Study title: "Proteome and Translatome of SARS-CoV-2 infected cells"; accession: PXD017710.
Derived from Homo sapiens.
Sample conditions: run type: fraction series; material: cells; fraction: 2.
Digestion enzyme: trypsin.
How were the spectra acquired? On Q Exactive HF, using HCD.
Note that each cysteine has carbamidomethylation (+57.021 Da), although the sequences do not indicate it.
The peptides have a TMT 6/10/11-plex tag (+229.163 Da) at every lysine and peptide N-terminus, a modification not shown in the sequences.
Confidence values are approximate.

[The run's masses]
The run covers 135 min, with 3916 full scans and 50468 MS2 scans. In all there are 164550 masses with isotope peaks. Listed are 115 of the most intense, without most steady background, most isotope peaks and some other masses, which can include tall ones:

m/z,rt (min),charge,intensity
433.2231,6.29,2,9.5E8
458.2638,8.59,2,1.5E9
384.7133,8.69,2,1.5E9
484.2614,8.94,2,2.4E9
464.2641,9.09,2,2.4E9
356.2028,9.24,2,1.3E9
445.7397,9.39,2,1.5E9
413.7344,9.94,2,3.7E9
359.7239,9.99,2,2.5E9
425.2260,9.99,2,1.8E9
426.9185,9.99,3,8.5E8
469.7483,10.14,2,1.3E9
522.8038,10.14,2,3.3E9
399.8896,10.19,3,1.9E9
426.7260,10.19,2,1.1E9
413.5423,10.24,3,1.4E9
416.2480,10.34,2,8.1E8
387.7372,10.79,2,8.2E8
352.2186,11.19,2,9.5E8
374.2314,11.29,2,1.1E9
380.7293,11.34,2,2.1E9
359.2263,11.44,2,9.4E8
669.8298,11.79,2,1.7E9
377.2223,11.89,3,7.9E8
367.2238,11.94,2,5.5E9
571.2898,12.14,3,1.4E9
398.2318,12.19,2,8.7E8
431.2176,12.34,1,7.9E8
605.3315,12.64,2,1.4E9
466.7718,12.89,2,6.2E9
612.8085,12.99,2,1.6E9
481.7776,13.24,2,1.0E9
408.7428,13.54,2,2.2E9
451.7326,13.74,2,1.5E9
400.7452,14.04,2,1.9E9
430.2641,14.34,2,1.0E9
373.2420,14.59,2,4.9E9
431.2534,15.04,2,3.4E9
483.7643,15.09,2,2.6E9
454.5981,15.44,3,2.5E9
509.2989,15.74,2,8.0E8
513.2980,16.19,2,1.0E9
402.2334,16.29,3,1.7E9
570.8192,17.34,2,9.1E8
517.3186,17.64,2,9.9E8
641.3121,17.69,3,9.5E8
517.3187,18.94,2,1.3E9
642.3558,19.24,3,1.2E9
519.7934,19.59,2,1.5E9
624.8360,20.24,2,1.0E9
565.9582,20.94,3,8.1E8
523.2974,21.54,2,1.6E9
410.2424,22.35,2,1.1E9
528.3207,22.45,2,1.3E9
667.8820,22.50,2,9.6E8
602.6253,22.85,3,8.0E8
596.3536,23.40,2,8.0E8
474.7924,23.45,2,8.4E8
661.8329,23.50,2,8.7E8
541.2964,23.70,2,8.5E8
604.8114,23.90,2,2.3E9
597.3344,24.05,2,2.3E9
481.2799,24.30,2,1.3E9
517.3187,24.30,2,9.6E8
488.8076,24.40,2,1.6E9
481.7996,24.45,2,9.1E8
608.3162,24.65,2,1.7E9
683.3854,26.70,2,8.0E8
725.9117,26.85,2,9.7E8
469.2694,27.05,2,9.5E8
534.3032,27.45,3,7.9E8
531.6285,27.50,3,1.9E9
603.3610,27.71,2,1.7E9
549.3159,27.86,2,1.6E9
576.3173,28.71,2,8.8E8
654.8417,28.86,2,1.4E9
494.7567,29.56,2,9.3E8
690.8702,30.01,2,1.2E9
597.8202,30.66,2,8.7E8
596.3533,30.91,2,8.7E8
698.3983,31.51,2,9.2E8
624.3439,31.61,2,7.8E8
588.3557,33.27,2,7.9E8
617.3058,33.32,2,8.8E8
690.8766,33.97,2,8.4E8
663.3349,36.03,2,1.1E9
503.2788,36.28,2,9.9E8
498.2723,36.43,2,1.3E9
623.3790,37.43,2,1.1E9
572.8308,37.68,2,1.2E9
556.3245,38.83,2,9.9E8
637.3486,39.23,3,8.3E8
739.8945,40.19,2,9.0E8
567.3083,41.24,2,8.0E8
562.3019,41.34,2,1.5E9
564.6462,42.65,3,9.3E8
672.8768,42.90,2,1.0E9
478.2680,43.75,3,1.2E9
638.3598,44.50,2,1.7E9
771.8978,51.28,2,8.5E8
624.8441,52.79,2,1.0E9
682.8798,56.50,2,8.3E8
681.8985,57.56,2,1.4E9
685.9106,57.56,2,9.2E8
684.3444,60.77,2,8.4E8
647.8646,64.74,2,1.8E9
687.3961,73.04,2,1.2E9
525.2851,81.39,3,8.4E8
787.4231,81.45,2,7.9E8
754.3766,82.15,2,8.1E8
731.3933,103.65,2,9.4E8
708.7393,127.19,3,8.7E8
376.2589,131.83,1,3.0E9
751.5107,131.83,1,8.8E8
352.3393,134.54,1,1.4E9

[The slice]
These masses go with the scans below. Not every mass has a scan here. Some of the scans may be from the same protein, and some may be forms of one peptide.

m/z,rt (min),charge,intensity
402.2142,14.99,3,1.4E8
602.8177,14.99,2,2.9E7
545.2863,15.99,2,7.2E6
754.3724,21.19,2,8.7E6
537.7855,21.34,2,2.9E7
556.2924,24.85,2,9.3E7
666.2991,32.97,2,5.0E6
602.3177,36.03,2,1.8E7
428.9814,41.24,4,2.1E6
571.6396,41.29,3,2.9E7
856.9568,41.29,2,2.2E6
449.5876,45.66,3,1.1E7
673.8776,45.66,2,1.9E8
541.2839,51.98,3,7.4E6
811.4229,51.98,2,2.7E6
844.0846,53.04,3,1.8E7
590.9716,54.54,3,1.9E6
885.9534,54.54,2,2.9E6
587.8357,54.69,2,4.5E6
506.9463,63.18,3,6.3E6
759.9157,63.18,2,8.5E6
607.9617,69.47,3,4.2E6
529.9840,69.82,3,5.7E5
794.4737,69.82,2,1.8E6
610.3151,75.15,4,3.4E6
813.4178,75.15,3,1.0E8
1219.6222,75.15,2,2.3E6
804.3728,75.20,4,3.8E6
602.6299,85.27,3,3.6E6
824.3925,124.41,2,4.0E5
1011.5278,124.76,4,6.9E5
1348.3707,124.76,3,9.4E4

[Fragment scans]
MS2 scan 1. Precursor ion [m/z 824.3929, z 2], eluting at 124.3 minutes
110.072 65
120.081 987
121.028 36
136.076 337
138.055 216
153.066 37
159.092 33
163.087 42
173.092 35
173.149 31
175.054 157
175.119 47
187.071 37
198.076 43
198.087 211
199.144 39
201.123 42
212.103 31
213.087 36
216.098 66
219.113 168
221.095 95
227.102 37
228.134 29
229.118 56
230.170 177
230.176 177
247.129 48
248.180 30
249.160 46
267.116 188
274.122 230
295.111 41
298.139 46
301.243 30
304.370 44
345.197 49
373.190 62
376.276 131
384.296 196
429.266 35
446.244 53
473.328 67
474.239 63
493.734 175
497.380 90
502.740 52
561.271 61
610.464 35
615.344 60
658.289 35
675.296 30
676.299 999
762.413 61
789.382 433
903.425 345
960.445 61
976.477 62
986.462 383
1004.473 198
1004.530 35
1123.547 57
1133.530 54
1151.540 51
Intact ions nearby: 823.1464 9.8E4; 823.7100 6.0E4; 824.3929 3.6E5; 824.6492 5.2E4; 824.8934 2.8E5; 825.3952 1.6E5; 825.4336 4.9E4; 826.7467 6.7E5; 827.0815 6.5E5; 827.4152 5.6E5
Top candidate: DESDINTFIYMA
Conf.: firm, 99%
Interpreted peaks: {"221.095": "y2", "345.197": "b1", "474.239": "b2", "561.271": "b3", "676.299": "b4", "789.382": "b5", "903.425": "b6", "1004.473": "b7", "1151.540": "b8", "658.289": "b4-18", "986.462": "b7-18", "1133.530": "b8-18", "446.244": "a2", "976.477": "a7", "1123.547": "a8", "198.087": "internal NT-18", "201.123": "internal DI-28", "216.098": "internal NT", "228.134": "internal IN", "229.118": "internal DI", "267.116": "internal YM-28", "295.111": "internal YM", "120.081": "F immonium", "136.076": "Y immonium", "230.170": "tag ion"}

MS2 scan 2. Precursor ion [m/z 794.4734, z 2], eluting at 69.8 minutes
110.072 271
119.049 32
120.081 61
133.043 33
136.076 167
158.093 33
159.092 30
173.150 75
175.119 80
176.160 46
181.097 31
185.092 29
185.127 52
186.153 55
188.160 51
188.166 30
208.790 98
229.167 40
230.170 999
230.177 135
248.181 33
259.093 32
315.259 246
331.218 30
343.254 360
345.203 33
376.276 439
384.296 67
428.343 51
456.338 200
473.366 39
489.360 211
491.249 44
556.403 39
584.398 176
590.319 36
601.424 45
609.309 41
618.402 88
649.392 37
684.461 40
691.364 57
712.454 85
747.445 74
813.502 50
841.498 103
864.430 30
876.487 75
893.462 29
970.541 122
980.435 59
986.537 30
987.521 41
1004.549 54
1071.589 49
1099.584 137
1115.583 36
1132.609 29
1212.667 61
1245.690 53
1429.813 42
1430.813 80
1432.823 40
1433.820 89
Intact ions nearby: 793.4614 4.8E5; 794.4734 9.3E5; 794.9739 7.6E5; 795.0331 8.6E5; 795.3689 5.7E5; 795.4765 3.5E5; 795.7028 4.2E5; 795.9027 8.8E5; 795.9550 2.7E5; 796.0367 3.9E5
Top candidate: LLQQEEEIK
Conf.: firm, 99%
Interpreted peaks: {"376.276": "y1", "489.360": "y2", "618.402": "y3", "747.445": "y4", "876.487": "y5", "1004.549": "y6", "1132.609": "y7", "1245.690": "y8", "343.254": "b1", "456.338": "b2", "584.398": "b3", "712.454": "b4", "841.498": "b5", "970.541": "b6", "1099.584": "b7", "1212.667": "b8", "986.537": "y6-18", "987.521": "y6-17", "1115.583": "y7-17", "315.259": "a1", "428.343": "a2", "556.403": "a3", "684.461": "a4", "813.502": "a5", "1071.589": "a7", "259.093": "internal EE", "230.170": "tag ion"}

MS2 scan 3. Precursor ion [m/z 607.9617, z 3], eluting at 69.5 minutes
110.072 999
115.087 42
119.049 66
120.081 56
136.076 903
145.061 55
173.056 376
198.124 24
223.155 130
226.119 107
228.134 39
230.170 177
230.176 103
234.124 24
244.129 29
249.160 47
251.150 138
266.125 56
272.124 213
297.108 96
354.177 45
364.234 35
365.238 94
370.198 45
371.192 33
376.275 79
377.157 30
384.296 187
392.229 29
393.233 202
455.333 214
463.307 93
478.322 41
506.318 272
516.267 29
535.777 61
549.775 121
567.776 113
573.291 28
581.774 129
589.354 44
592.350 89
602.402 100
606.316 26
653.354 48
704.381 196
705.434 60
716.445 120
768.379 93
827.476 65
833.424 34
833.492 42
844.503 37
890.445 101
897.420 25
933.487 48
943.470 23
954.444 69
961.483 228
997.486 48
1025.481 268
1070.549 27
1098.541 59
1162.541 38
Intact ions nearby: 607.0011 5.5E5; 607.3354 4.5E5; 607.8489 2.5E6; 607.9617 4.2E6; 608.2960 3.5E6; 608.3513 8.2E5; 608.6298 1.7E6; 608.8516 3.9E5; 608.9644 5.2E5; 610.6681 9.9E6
Top candidate: YLM(ox)DEGAHLHIYD
Conf.: firm, 99%
Interpreted peaks: {"297.108": "y2", "393.233": "b1", "506.318": "b2", "653.354": "b3", "768.379": "b4", "897.420": "b5", "954.444": "b6", "1025.481": "b7", "1162.541": "b8", "581.774": "b8^2", "589.354": "b3-64", "704.381": "b4-64", "833.424": "b5-64", "890.445": "b6-64", "961.483": "b7-64", "1098.541": "b8-64", "365.238": "a1", "478.322": "a2", "997.486": "a7", "223.155": "internal HL-28", "251.150": "internal HL", "266.125": "internal GAH", "364.234": "internal LHI", "110.072": "H immonium", "136.076": "Y immonium", "230.170": "tag ion"}

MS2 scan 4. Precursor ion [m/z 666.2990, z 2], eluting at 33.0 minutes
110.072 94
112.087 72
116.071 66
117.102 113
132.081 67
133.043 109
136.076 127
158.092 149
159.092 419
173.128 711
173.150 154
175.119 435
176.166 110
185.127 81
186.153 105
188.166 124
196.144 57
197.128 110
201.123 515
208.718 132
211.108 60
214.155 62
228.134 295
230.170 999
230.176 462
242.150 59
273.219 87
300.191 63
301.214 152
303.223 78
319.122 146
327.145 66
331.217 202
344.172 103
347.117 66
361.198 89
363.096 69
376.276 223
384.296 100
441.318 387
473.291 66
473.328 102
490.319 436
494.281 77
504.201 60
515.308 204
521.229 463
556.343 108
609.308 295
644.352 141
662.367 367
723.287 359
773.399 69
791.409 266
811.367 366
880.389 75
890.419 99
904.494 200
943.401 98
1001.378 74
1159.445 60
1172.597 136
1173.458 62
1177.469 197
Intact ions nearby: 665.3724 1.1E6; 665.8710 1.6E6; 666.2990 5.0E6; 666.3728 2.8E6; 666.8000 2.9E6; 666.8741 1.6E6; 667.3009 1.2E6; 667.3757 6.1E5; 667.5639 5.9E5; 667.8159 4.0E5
Top candidate: TYDSDCWR
Conf.: firm, 99%
Interpreted peaks: {"175.119": "y1", "361.198": "y2", "521.229": "y3", "723.287": "y5", "1001.378": "y7", "331.217": "b1", "494.281": "b2", "609.308": "b3", "811.367": "b5", "158.092": "y1-17", "344.172": "y2-17", "504.201": "y3-17", "303.223": "a1", "363.096": "internal SDC", "112.087": "R-17 immonium", "133.043": "C(cam) immonium", "136.076": "Y immonium", "159.092": "W immonium", "230.170": "tag ion"}

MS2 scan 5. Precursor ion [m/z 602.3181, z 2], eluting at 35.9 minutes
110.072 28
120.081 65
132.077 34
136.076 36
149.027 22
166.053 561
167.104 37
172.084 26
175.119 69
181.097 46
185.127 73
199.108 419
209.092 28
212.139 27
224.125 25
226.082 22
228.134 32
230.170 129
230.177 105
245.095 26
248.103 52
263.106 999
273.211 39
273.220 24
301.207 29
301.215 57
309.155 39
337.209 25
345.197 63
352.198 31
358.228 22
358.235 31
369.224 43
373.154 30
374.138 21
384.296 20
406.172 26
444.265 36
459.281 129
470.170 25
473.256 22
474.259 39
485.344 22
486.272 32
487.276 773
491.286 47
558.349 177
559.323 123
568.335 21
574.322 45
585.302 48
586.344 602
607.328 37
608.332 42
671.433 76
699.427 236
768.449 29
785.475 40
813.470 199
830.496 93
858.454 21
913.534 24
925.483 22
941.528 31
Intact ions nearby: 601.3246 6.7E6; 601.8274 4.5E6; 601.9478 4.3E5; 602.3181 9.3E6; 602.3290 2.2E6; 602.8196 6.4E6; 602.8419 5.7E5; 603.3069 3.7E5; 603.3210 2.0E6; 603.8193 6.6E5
Top candidate: AGEVINQPM(ox)
Conf.: firm, 99%
Interpreted peaks: {"166.053": "y1", "263.106": "y2", "301.207": "b1", "358.228": "b2", "487.276": "b3", "586.344": "b4", "699.427": "b5", "813.470": "b6", "941.528": "b7", "199.108": "y2-64", "245.095": "y2-18", "373.154": "y3-18", "374.138": "y3-17", "568.335": "b4-18", "273.211": "a1", "459.281": "a3", "558.349": "a4", "671.433": "a5", "785.475": "a6", "913.534": "a7", "228.134": "internal IN", "230.170": "tag ion"}

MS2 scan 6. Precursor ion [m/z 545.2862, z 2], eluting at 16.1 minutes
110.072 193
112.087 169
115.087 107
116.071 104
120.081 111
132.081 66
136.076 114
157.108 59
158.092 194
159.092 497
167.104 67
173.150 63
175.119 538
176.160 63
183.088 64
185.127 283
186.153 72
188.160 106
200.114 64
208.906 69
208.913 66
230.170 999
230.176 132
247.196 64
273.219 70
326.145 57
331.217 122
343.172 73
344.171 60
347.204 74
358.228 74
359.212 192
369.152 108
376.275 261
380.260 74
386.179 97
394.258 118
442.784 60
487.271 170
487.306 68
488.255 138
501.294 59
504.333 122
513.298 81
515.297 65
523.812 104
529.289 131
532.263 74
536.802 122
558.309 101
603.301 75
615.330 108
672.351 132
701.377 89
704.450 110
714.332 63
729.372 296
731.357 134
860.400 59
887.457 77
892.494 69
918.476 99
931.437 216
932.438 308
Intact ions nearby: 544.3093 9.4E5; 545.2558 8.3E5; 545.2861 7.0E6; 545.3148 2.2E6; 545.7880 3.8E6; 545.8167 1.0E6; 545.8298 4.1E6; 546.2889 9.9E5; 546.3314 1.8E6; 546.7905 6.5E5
Top candidate: EQAGGGWR
Conf.: firm, 99%
Interpreted peaks: {"175.119": "y1", "532.263": "y5", "603.301": "y6", "731.357": "y7", "359.212": "b1", "487.271": "b2", "558.309": "b3", "615.330": "b4", "672.351": "b5", "729.372": "b6", "157.108": "y1-18", "158.092": "y1-17", "344.171": "y2-17", "714.332": "y7-17", "331.217": "a1", "701.377": "a6", "112.087": "R-17 immonium", "159.092": "W immonium", "230.170": "tag ion"}

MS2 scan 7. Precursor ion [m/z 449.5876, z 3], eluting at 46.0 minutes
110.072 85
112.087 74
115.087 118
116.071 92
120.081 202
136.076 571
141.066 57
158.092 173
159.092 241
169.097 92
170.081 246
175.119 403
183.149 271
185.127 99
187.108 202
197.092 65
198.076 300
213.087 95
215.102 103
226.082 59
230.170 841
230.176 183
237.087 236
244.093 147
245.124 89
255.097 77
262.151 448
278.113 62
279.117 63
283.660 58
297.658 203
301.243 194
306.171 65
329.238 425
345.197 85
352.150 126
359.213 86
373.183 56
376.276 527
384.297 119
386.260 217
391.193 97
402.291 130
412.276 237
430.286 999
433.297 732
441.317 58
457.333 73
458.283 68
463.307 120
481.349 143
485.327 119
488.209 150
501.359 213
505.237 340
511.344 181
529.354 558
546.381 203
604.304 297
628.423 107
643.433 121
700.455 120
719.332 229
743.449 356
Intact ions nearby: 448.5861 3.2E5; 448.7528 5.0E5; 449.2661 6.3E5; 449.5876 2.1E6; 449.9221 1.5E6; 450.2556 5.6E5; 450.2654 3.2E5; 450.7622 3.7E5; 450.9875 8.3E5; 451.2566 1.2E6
Top candidate: VTVVDVNESR
Conf.: firm, 99%
Interpreted peaks: {"175.119": "y1", "262.151": "y2", "391.193": "y3", "505.237": "y4", "604.304": "y5", "719.332": "y6", "329.238": "b1", "430.286": "b2", "529.354": "b3", "628.423": "b4", "743.449": "b5", "158.092": "y1-17", "245.124": "y2-17", "373.183": "y3-18", "488.209": "y4-17", "412.276": "b2-18", "511.344": "b3-18", "301.243": "a1", "402.291": "a2", "501.359": "a3", "187.108": "internal VD-28", "215.102": "internal VD", "226.082": "internal NE-18", "244.093": "internal NE", "112.087": "R-17 immonium", "230.170": "tag ion"}

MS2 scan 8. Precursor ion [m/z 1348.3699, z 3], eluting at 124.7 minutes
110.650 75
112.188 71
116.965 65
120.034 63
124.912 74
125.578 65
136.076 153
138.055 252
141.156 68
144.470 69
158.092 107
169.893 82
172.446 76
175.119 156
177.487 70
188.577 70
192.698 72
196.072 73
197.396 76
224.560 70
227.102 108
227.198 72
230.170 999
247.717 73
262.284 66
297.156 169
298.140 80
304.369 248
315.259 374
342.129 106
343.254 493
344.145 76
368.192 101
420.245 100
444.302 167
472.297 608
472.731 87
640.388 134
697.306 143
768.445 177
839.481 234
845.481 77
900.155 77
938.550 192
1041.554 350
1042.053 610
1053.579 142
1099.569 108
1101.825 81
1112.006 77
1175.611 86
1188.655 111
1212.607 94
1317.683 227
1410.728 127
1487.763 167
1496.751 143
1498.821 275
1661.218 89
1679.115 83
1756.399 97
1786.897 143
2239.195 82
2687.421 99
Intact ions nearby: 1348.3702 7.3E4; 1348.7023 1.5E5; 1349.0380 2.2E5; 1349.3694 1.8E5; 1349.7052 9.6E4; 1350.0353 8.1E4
Top candidate: IEPAQAVDEVEPLPEDYYTRPVNLTEVTTLQQR
Conf.: good, 90%
Interpreted peaks: {"175.119": "y1", "845.481": "y7", "1188.655": "y10", "1498.821": "y13", "1041.554": "y17^2", "343.254": "b1", "472.297": "b2", "640.388": "b4", "768.445": "b5", "839.481": "b6", "938.550": "b7", "1053.579": "b8", "1410.728": "b11", "158.092": "y1-17", "315.259": "a1", "444.302": "a2", "297.156": "internal PAQ", "298.140": "internal EPA", "342.129": "internal PED", "344.145": "internal VDE", "368.192": "internal PAQA", "136.076": "Y immonium", "230.170": "tag ion", "1042.053": "y17^2 iso1"}

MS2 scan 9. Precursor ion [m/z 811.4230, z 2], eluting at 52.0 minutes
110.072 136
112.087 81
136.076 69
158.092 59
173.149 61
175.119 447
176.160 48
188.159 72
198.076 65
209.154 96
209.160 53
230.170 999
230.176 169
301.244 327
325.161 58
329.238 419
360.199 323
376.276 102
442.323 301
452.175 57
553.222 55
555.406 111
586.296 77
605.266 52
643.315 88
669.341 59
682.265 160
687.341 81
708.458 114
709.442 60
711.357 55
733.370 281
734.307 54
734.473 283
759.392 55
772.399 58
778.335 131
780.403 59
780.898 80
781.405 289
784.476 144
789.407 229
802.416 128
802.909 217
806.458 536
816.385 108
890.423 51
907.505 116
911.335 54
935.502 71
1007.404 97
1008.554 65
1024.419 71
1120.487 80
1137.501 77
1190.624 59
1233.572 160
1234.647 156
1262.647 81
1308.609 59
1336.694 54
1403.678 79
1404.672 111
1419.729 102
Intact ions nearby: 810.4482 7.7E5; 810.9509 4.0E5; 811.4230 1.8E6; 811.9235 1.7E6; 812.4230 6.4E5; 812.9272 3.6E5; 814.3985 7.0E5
Top candidate: VLIGGDETPEGQR, carrying a sodium ion in place of a proton (+21.982 Da) at an undetermined site
Conf.: good, 90%
Interpreted peaks: {"175.119": "y1", "360.199": "y3", "586.296": "y5", "687.341": "y6", "816.385": "y7", "329.238": "b1", "442.323": "b2", "555.406": "b3", "806.458": "b6", "935.502": "b7", "1262.647": "b10", "158.092": "y1-17", "301.244": "a1", "907.505": "a7", "1234.647": "a10", "802.416": "precursor-18^2", "802.909": "precursor-17^2", "112.087": "R-17 immonium", "230.170": "tag ion"}

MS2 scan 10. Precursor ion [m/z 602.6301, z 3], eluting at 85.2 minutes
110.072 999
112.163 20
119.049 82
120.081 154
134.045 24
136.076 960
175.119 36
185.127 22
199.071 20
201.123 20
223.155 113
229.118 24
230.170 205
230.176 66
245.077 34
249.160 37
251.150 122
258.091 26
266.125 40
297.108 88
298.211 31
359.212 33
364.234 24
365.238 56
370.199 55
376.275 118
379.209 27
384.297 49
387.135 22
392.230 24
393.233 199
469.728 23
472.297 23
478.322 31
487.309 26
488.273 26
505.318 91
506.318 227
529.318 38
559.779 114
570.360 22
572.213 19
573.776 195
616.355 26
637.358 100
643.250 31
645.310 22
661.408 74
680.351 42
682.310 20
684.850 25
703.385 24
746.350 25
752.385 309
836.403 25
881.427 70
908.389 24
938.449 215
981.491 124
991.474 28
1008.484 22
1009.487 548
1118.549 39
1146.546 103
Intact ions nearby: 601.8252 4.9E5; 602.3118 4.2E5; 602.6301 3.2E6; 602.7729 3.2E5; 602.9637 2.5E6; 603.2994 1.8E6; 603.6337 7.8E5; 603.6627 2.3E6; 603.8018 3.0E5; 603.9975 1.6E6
Relative to scan 3, the neutral mass is about 15.99 Da lighter. Shared peaks include that scan's b1, b2 and y2. Moved by the same mass: scan 3's b3 to 637.358, b4 to 752.385, b5 to 881.427, b6 to 938.449, b7 to 1009.487.
Top candidate: YLMDEGAHLHIYD
Conf.: firm, 99%
Interpreted peaks: {"134.045": "y1", "297.108": "y2", "393.233": "b1", "506.318": "b2", "637.358": "b3", "752.385": "b4", "881.427": "b5", "938.449": "b6", "1009.487": "b7", "1146.546": "b8", "573.776": "b8^2", "991.474": "b7-18", "365.238": "a1", "478.322": "a2", "981.491": "a7", "1118.549": "a8", "223.155": "internal HL-28", "245.077": "internal DE", "251.150": "internal HL", "266.125": "internal GAH", "364.234": "internal LHI", "379.209": "internal GAHL", "110.072": "H immonium", "136.076": "Y immonium", "230.170": "tag ion"}

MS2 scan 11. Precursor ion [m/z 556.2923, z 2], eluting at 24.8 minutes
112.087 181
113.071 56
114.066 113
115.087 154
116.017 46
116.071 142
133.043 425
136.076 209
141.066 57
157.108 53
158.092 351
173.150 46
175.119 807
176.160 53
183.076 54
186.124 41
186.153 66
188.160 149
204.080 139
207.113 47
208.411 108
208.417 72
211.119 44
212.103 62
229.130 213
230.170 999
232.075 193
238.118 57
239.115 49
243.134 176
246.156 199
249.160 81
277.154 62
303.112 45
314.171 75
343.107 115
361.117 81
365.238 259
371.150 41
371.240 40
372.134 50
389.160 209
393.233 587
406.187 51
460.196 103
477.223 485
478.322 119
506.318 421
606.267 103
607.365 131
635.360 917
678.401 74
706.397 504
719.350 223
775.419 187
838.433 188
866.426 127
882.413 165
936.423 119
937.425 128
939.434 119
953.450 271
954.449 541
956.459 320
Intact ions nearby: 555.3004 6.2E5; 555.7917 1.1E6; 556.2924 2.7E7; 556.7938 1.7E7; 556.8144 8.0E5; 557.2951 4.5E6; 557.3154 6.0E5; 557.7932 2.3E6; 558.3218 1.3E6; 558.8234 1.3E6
Top candidate: YIEACAR
Conf.: firm, 99%
Interpreted peaks: {"175.119": "y1", "246.156": "y2", "406.187": "y3", "477.223": "y4", "239.115": "y4^2", "606.267": "y5", "719.350": "y6", "393.233": "b1", "506.318": "b2", "635.360": "b3", "706.397": "b4", "866.426": "b5", "157.108": "y1-18", "158.092": "y1-17", "229.130": "y2-17", "389.160": "y3-17", "460.196": "y4-17", "365.238": "a1", "478.322": "a2", "607.365": "a3", "678.401": "a4", "838.433": "a5", "204.080": "internal AC-28", "232.075": "internal AC", "243.134": "internal IE", "303.112": "internal ACA", "314.171": "internal IEA", "343.107": "internal EAC-18", "361.117": "internal EAC", "112.087": "R-17 immonium", "133.043": "C(cam) immonium", "136.076": "Y immonium", "230.170": "tag ion"}

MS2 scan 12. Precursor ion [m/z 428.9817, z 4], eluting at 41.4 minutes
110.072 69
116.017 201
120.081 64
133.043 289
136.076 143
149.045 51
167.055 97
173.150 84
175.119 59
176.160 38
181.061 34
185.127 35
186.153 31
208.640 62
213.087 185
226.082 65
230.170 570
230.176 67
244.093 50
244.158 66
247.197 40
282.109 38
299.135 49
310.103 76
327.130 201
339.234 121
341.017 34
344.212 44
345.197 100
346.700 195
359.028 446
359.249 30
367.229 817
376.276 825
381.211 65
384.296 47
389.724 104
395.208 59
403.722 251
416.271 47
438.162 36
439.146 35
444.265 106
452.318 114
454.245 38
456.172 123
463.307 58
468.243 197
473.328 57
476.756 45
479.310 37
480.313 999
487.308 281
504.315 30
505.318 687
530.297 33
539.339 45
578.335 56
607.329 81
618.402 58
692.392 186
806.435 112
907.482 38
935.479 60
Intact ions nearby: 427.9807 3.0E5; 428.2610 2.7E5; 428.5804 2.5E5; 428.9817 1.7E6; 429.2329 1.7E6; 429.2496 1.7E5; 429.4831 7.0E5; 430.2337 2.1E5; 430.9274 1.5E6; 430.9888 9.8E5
Top candidate: HLPDNECIEK
Conf.: firm, 99%
Interpreted peaks: {"376.276": "y1", "505.318": "y2", "618.402": "y3", "389.724": "y4^2", "907.482": "y5", "454.245": "y5^2", "367.229": "b1", "480.313": "b2", "692.392": "b4", "346.700": "b4^2", "806.435": "b5", "403.722": "b5^2", "935.479": "b6", "468.243": "b6^2", "359.249": "y1-17", "487.308": "y2-18", "244.158": "y2-18^2", "381.211": "y4-17^2", "395.208": "b5-17^2", "339.234": "a1", "452.318": "a2", "213.087": "internal PD", "226.082": "internal NE-18", "244.093": "internal NE", "327.130": "internal PDN", "456.172": "internal PDNE", "110.072": "H immonium", "133.043": "C(cam) immonium", "230.170": "tag ion"}

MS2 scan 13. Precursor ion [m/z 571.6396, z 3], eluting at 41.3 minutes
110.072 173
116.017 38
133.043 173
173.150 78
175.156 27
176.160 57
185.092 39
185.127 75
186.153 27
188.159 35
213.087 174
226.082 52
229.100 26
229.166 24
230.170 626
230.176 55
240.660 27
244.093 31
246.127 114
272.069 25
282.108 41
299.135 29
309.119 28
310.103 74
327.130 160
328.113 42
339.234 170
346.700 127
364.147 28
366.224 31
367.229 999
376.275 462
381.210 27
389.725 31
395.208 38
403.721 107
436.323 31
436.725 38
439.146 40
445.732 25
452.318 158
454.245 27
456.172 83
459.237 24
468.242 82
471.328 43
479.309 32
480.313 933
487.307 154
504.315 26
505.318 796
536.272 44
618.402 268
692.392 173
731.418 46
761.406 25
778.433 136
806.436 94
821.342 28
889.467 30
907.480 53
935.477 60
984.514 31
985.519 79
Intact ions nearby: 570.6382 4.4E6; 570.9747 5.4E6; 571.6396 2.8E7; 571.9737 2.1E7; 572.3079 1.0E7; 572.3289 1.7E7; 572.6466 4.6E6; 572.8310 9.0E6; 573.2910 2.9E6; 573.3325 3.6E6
The same neutral mass as scan 12, at another charge and at about the same time. Recurring here: scan 12's b5^2, b6, b6^2, y1, y2, y3, y5 and y5^2.
Top candidate: HLPDNECIEK
Conf.: firm, 99%
Interpreted peaks: {"376.275": "y1", "505.318": "y2", "618.402": "y3", "778.433": "y4", "907.480": "y5", "454.245": "y5^2", "367.229": "b1", "480.313": "b2", "240.660": "b2^2", "692.392": "b4", "346.700": "b4^2", "806.436": "b5", "403.721": "b5^2", "935.477": "b6", "468.242": "b6^2", "487.307": "y2-18", "761.406": "y4-17", "381.210": "y4-17^2", "889.467": "y5-18", "445.732": "y5-17^2", "395.208": "b5-17^2", "459.237": "b6-18^2", "339.234": "a1", "452.318": "a2", "185.092": "internal PD-28", "213.087": "internal PD", "226.082": "internal NE-18", "244.093": "internal NE", "327.130": "internal PDN", "456.172": "internal PDNE", "110.072": "H immonium", "133.043": "C(cam) immonium", "230.170": "tag ion"}

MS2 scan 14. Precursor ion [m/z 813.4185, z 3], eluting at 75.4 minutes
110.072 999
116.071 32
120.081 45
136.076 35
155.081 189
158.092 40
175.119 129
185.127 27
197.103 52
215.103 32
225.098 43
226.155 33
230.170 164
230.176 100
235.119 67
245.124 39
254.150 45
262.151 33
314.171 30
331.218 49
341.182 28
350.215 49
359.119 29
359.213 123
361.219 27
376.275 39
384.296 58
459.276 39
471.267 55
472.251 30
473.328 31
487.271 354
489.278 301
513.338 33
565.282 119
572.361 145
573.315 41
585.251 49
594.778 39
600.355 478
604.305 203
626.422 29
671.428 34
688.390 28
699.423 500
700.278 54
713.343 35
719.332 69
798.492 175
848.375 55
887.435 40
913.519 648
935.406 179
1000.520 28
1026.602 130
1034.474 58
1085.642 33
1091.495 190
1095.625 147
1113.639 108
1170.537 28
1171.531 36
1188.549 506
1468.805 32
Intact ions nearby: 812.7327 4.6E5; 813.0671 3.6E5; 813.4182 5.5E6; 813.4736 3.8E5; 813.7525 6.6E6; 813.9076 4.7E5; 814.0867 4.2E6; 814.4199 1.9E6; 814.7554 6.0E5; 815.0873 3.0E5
Top candidate: EQIVVDLSHPGVSEDDQVSR
Conf.: firm, 99%
Interpreted peaks: {"175.119": "y1", "262.151": "y2", "361.219": "y3", "489.278": "y4", "604.305": "y5", "719.332": "y6", "848.375": "y7", "935.406": "y8", "1034.474": "y9", "1091.495": "y10", "1188.549": "y11", "594.778": "y11^2", "359.213": "b1", "487.271": "b2", "600.355": "b3", "699.423": "b4", "798.492": "b5", "913.519": "b6", "1026.602": "b7", "1113.639": "b8", "158.092": "y1-17", "245.124": "y2-17", "471.267": "y4-18", "472.251": "y4-17", "1170.537": "y11-18", "1171.531": "y11-17", "1095.625": "b8-18", "331.218": "a1", "459.276": "a2", "572.361": "a3", "671.428": "a4", "1085.642": "a8", "155.081": "internal PG", "197.103": "internal SH-28", "215.103": "internal VD", "225.098": "internal SH", "235.119": "internal HP", "254.150": "internal PGV", "314.171": "internal VVD", "341.182": "internal PGVS", "359.119": "internal DDQ", "585.251": "internal PGVSED", "110.072": "H immonium", "230.170": "tag ion"}

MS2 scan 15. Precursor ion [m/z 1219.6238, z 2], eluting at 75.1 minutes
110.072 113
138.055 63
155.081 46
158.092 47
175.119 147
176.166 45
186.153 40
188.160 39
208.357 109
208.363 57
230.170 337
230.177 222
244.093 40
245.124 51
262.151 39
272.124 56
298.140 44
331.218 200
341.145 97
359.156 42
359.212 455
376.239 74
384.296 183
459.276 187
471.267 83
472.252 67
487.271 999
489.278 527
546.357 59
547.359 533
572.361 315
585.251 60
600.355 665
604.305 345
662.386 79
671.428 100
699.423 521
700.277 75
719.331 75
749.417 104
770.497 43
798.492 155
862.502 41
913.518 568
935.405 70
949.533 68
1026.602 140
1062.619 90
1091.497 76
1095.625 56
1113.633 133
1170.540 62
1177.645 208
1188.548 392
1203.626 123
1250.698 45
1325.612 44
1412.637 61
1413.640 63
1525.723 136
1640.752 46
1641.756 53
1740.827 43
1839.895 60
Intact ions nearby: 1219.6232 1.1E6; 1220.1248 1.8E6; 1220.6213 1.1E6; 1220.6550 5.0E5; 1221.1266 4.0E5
The same neutral mass as scan 14, at another charge and at about the same time. The peaks in common include scan 14's y1, y2, y4, y5, y6, y8, y10 and y11.
Top candidate: EQIVVDLSHPGVSEDDQVSR
Conf.: firm, 99%
Interpreted peaks: {"175.119": "y1", "262.151": "y2", "489.278": "y4", "604.305": "y5", "719.331": "y6", "935.405": "y8", "1091.497": "y10", "1188.548": "y11", "1325.612": "y12", "1412.637": "y13", "1525.723": "y14", "1640.752": "y15", "359.212": "b1", "487.271": "b2", "600.355": "b3", "699.423": "b4", "798.492": "b5", "913.518": "b6", "1026.602": "b7", "1113.633": "b8", "1250.698": "b9", "158.092": "y1-17", "245.124": "y2-17", "471.267": "y4-18", "472.252": "y4-17", "1170.540": "y11-18", "1095.625": "b8-18", "331.218": "a1", "459.276": "a2", "572.361": "a3", "671.428": "a4", "770.497": "a5", "155.081": "internal PG", "244.093": "internal DQ", "585.251": "internal PGVSED", "110.072": "H immonium", "230.170": "tag ion", "1413.640": "y13 iso1", "1641.756": "y15 iso1"}

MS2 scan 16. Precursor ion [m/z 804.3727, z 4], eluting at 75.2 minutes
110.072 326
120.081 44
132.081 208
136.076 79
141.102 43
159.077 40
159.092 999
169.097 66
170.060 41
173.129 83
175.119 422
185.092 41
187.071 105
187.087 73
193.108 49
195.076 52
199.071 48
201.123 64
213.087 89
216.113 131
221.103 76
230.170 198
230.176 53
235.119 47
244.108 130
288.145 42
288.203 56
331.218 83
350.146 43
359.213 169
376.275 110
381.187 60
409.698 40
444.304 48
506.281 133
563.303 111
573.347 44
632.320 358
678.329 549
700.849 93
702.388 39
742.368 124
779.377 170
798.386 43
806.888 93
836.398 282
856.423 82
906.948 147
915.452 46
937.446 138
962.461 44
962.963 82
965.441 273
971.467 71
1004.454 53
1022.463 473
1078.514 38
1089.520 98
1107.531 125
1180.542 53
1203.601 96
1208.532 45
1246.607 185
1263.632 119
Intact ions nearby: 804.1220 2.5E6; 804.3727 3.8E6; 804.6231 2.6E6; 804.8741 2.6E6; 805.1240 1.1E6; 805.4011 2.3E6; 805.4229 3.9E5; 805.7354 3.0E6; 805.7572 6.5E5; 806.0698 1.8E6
Top candidate: no peptide assigned

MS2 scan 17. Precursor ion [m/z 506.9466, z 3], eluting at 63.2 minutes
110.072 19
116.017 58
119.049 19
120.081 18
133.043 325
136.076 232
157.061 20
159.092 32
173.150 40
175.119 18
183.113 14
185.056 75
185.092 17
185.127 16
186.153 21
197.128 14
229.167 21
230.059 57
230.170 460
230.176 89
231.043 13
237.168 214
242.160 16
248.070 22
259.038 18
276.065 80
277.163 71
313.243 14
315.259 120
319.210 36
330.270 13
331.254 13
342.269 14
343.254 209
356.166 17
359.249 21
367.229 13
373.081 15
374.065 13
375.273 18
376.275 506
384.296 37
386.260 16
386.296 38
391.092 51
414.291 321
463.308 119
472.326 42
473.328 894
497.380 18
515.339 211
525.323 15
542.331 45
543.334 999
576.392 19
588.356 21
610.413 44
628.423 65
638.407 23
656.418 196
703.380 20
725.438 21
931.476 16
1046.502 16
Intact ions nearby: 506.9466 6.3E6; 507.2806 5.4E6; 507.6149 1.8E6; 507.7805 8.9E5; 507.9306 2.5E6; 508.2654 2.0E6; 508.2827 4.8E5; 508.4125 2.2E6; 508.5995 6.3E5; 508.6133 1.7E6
Top candidate: IAELCDDPK
Conf.: firm, 99%
Interpreted peaks: {"376.275": "y1", "473.328": "y2", "237.168": "y2^2", "588.356": "y3", "703.380": "y4", "343.254": "b1", "414.291": "b2", "543.334": "b3", "656.418": "b4", "931.476": "b6", "1046.502": "b7", "359.249": "y1-17", "525.323": "b3-18", "638.407": "b4-18", "315.259": "a1", "386.296": "a2", "515.339": "a3", "628.423": "a4", "248.070": "internal CD-28", "276.065": "internal CD", "391.092": "internal CDD", "133.043": "C(cam) immonium", "230.170": "tag ion"}

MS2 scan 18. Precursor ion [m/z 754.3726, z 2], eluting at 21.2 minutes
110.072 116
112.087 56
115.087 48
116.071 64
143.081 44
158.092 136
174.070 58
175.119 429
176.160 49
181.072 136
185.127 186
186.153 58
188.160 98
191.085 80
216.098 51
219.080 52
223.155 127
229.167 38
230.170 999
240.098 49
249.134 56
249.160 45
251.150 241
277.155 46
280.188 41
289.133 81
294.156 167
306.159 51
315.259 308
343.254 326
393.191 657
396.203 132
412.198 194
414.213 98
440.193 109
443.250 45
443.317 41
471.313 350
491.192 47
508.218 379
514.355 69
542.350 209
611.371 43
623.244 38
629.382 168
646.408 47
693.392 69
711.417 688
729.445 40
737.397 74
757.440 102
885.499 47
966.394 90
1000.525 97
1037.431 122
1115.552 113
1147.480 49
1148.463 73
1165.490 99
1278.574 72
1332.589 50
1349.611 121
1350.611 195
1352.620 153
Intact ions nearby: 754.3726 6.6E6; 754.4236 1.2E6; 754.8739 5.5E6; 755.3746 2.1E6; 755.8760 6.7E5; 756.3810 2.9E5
Top candidate: IQASQQDDSMR
Conf.: firm, 99%
Interpreted peaks: {"175.119": "y1", "306.159": "y2", "393.191": "y3", "508.218": "y4", "623.244": "y5", "966.394": "y8", "1037.431": "y9", "1165.490": "y10", "343.254": "b1", "471.313": "b2", "542.350": "b3", "629.382": "b4", "757.440": "b5", "885.499": "b6", "1000.525": "b7", "1115.552": "b8", "158.092": "y1-17", "289.133": "y2-17", "491.192": "y4-17", "1147.480": "y10-18", "1148.463": "y10-17", "611.371": "b4-18", "315.259": "a1", "443.317": "a2", "514.355": "a3", "729.445": "a5", "191.085": "internal SM-28", "216.098": "internal SQ", "219.080": "internal SM", "112.087": "R-17 immonium", "230.170": "tag ion"}

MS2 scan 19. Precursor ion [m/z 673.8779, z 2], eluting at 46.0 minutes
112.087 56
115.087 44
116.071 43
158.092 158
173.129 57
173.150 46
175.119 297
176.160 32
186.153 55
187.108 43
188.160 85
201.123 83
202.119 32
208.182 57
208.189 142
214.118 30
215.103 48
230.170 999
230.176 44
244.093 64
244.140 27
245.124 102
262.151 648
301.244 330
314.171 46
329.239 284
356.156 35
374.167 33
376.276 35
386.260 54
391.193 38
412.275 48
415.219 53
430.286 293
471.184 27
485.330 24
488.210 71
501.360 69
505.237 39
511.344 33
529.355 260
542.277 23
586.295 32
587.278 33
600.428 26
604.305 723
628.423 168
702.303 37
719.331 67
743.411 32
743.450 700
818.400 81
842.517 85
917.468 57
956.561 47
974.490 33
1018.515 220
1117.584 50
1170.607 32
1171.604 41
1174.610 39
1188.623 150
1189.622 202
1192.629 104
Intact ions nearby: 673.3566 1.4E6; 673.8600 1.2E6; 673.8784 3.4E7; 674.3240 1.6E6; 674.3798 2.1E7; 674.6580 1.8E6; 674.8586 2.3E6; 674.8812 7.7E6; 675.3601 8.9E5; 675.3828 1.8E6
Same neutral mass as scan 7, at another charge and at about the same time. Recurring here: that scan's b4, b5, y1, y2, y3, y4, y5 and y6.
Top candidate: VTVVDVNESR
Conf.: firm, 99%
Interpreted peaks: {"175.119": "y1", "262.151": "y2", "391.193": "y3", "505.237": "y4", "604.305": "y5", "719.331": "y6", "818.400": "y7", "917.468": "y8", "1018.515": "y9", "329.239": "b1", "430.286": "b2", "529.355": "b3", "628.423": "b4", "743.450": "b5", "842.517": "b6", "956.561": "b7", "158.092": "y1-17", "244.140": "y2-18", "245.124": "y2-17", "374.167": "y3-17", "488.210": "y4-17", "586.295": "y5-18", "587.278": "y5-17", "702.303": "y6-17", "412.275": "b2-18", "511.344": "b3-18", "301.244": "a1", "501.360": "a3", "600.428": "a4", "173.129": "internal TV-28", "187.108": "internal VD-28", "201.123": "internal TV", "214.118": "internal VN", "215.103": "internal VD", "244.093": "internal NE", "314.171": "internal VVD", "415.219": "internal TVVD", "112.087": "R-17 immonium", "230.170": "tag ion"}

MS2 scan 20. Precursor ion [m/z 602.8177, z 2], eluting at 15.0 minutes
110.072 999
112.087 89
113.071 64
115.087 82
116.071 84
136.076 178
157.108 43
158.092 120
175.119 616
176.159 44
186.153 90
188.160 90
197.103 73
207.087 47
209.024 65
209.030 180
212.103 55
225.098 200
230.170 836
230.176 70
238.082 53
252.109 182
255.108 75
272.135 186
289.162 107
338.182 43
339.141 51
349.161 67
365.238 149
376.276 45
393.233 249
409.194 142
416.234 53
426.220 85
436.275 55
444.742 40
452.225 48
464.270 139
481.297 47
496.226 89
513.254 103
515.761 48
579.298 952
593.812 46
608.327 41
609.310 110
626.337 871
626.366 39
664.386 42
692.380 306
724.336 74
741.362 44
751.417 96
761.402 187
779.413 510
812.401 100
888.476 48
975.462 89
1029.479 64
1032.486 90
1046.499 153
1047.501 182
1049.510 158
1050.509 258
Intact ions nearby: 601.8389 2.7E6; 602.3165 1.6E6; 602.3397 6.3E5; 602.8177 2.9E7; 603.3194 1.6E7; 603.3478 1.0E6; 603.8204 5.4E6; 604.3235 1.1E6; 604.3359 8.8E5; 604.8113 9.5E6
Top candidate: YADLSHNR
Conf.: firm, 99%
Interpreted peaks: {"175.119": "y1", "289.162": "y2", "426.220": "y3", "513.254": "y4", "626.337": "y5", "741.362": "y6", "812.401": "y7", "393.233": "b1", "464.270": "b2", "579.298": "b3", "692.380": "b4", "779.413": "b5", "515.761": "b7^2", "157.108": "y1-18", "158.092": "y1-17", "272.135": "y2-17", "409.194": "y3-17", "496.226": "y4-17", "608.327": "y5-18", "609.310": "y5-17", "724.336": "y6-17", "761.402": "b5-18", "365.238": "a1", "436.275": "a2", "664.386": "a4", "751.417": "a5", "593.812": "precursor-18^2", "197.103": "internal SH-28", "207.087": "internal SH-18", "225.098": "internal SH", "252.109": "internal HN", "338.182": "internal LSH", "339.141": "internal SHN", "452.225": "internal LSHN", "110.072": "H immonium", "112.087": "R-17 immonium", "136.076": "Y immonium", "230.170": "tag ion"}

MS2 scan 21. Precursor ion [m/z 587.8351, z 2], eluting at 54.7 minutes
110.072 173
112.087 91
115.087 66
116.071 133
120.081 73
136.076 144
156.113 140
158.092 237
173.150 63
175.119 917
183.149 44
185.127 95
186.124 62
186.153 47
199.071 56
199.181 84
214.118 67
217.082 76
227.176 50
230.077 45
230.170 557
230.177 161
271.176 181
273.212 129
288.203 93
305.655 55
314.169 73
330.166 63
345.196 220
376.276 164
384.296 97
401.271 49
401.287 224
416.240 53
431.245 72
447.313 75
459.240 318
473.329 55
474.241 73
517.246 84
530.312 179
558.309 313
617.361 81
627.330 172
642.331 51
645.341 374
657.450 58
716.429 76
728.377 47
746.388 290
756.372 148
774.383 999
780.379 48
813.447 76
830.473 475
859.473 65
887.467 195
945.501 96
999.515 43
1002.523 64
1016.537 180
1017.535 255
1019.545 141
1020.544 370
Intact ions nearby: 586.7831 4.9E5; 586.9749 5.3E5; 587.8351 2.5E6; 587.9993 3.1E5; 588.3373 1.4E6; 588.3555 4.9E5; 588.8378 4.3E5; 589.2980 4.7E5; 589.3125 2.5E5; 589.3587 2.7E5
Top candidate: DNVSEILR
Conf.: firm, 99%
Interpreted peaks: {"175.119": "y1", "288.203": "y2", "401.287": "y3", "617.361": "y5", "716.429": "y6", "830.473": "y7", "345.196": "b1", "459.240": "b2", "558.309": "b3", "645.341": "b4", "774.383": "b5", "887.467": "b6", "158.092": "y1-17", "271.176": "y2-17", "813.447": "y7-17", "627.330": "b4-18", "756.372": "b5-18", "431.245": "a2", "530.312": "a3", "746.388": "a5", "859.473": "a6", "186.124": "internal NV-28", "199.071": "internal SE-18", "199.181": "internal IL-28", "214.118": "internal NV", "217.082": "internal SE", "227.176": "internal IL", "330.166": "internal SEI", "112.087": "R-17 immonium", "230.170": "tag ion"}

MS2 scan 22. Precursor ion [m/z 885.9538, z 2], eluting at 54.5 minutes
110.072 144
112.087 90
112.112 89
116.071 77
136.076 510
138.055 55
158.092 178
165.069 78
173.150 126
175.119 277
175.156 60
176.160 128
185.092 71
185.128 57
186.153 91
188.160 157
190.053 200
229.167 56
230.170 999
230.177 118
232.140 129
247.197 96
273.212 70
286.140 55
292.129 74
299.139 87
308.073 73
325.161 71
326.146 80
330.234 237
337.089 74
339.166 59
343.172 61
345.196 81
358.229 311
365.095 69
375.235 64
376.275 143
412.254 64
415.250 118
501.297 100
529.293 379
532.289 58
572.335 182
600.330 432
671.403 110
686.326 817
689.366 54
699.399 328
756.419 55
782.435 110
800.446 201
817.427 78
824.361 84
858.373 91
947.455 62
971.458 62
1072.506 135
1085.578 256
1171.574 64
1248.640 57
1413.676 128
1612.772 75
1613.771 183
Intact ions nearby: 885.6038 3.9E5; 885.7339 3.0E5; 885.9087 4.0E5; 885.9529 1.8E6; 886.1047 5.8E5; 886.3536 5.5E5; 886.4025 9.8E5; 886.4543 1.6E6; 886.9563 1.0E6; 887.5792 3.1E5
Top candidate: QGNAVTLGDYYQGR
Conf.: firm, 99%
Interpreted peaks: {"175.119": "y1", "232.140": "y2", "686.326": "y5", "858.373": "y7", "971.458": "y8", "1072.506": "y9", "1171.574": "y10", "1413.676": "y13", "358.229": "b1", "415.250": "b2", "529.293": "b3", "600.330": "b4", "699.399": "b5", "800.446": "b6", "1085.578": "b9", "1248.640": "b10", "158.092": "y1-17", "343.172": "y3-17", "782.435": "b6-18", "330.234": "a1", "501.297": "a3", "572.335": "a4", "671.403": "a5", "286.140": "internal LGD", "292.129": "internal YQ", "112.087": "R-17 immonium", "136.076": "Y immonium", "230.170": "tag ion"}

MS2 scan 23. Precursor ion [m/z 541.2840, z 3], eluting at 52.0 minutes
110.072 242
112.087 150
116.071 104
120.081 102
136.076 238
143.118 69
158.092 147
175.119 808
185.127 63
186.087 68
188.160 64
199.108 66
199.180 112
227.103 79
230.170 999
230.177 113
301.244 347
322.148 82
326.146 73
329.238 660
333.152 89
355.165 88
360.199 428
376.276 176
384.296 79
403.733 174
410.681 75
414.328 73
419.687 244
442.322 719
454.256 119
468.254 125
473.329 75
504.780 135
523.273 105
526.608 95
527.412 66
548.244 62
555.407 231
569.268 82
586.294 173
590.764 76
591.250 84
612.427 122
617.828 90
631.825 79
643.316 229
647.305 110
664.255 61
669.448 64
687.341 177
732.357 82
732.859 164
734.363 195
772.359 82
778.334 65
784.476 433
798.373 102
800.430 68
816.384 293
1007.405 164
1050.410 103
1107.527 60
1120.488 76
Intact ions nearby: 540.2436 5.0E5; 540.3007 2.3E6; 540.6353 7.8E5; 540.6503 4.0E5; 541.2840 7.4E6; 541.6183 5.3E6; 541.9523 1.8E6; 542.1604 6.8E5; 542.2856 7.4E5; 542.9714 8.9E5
The same neutral mass as scan 9, at another charge and at about the same time. A modification may sit on another residue here, which would move the fragments between the two sites. The peaks in common include scan 9's b1, b2, b3, y1, y3, y5 and y6.
Top candidate: VLIGGDETPEGQR plus a sodium ion in place of a proton (+21.982 Da), site not determined
Conf.: good, 90%
Interpreted peaks: {"175.119": "y1", "360.199": "y3", "586.294": "y5", "687.341": "y6", "419.687": "y7^2", "590.764": "y11^2", "647.305": "y12^2", "329.238": "b1", "442.322": "b2", "555.407": "b3", "612.427": "b4", "669.448": "b5", "784.476": "b6", "158.092": "y1-17", "569.268": "y5-17", "410.681": "y7-18^2", "1050.410": "y10-17", "301.244": "a1", "414.328": "a2", "527.412": "a3", "186.087": "internal GQ", "199.108": "internal TP", "227.103": "internal PE", "112.087": "R-17 immonium", "230.170": "tag ion"}

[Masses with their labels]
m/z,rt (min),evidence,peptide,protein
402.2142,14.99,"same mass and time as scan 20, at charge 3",YADLSHNR,RARS1
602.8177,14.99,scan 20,YADLSHNR,RARS1
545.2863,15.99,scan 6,EQAGGGWR,LSR
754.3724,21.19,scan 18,IQASQQDDSMR,LSR
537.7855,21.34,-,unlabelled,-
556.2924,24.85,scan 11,YIEACAR,UGDH
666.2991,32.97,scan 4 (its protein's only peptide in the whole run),TYDSDCWR,AGRN (rests on one peptide)
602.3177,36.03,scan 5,AGEVINQPM(ox),VCL
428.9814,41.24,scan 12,HLPDNECIEK,RARS1
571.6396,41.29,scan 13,HLPDNECIEK,RARS1
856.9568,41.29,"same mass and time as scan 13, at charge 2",HLPDNECIEK,RARS1
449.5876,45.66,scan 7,VTVVDVNESR,UGDH
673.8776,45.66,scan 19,VTVVDVNESR,UGDH
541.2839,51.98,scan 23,VLIGGDETPEGQR with a sodium ion in place of a proton (+21.982 Da) (unlocalised),UGDH
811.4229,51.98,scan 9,"VLIGGDETPEGQR and a sodium ion in place of a proton (+21.982 Da), position not fixed by the fragments",UGDH
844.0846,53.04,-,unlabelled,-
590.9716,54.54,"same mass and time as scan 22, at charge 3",QGNAVTLGDYYQGR,LSR
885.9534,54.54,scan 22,QGNAVTLGDYYQGR,LSR
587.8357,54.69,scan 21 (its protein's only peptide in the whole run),DNVSEILR,BAZ2A (rests on one peptide)
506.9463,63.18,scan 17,IAELCDDPK,VCL
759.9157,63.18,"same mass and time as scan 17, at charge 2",IAELCDDPK,VCL
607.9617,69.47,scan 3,YLM(ox)DEGAHLHIYD,UGDH
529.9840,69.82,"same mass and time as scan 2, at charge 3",LLQQEEEIK,RARS1
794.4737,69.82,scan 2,LLQQEEEIK,RARS1
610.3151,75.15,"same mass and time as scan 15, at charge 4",EQIVVDLSHPGVSEDDQVSR,UGDH
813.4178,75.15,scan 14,EQIVVDLSHPGVSEDDQVSR,UGDH
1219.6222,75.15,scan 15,EQIVVDLSHPGVSEDDQVSR,UGDH
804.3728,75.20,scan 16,unlabelled,-
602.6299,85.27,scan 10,YLMDEGAHLHIYD,UGDH
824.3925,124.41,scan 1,DESDINTFIYMA,CUL5
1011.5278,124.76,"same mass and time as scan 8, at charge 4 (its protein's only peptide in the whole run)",IEPAQAVDEVEPLPEDYYTRPVNLTEVTTLQQR,DCTN4 (rests on one peptide)
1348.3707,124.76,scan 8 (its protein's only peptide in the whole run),IEPAQAVDEVEPLPEDYYTRPVNLTEVTTLQQR,DCTN4 (rests on one peptide)

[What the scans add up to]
- Scans 2, 12, 13 and 20: 3 peptides of Arginine--tRNA ligase, cytoplasmic (RARS1, P54136). These scans cover residues 12-20, 144-153 and 505-512 of its 660 residues.
- Scans 3, 7, 9, 10, 11, 14, 15, 19 and 23: 5 peptides of UDP-glucose 6-dehydrogenase (UGDH, O60701). These scans cover residues 32-41, 108-114, 178-190, 356-368 and 374-393 of its 494 residues.
- Scans 5 and 17: 2 peptides of Vinculin (VCL, P18206). These scans cover residues 418-426 and 890-898 of its 1134 residues.
- Scans 6, 18 and 22: 3 peptides of Lipolysis-stimulated lipoprotein receptor (LSR, Q86X29). These scans cover residues 180-193, 393-403 and 478-485 of its 649 residues.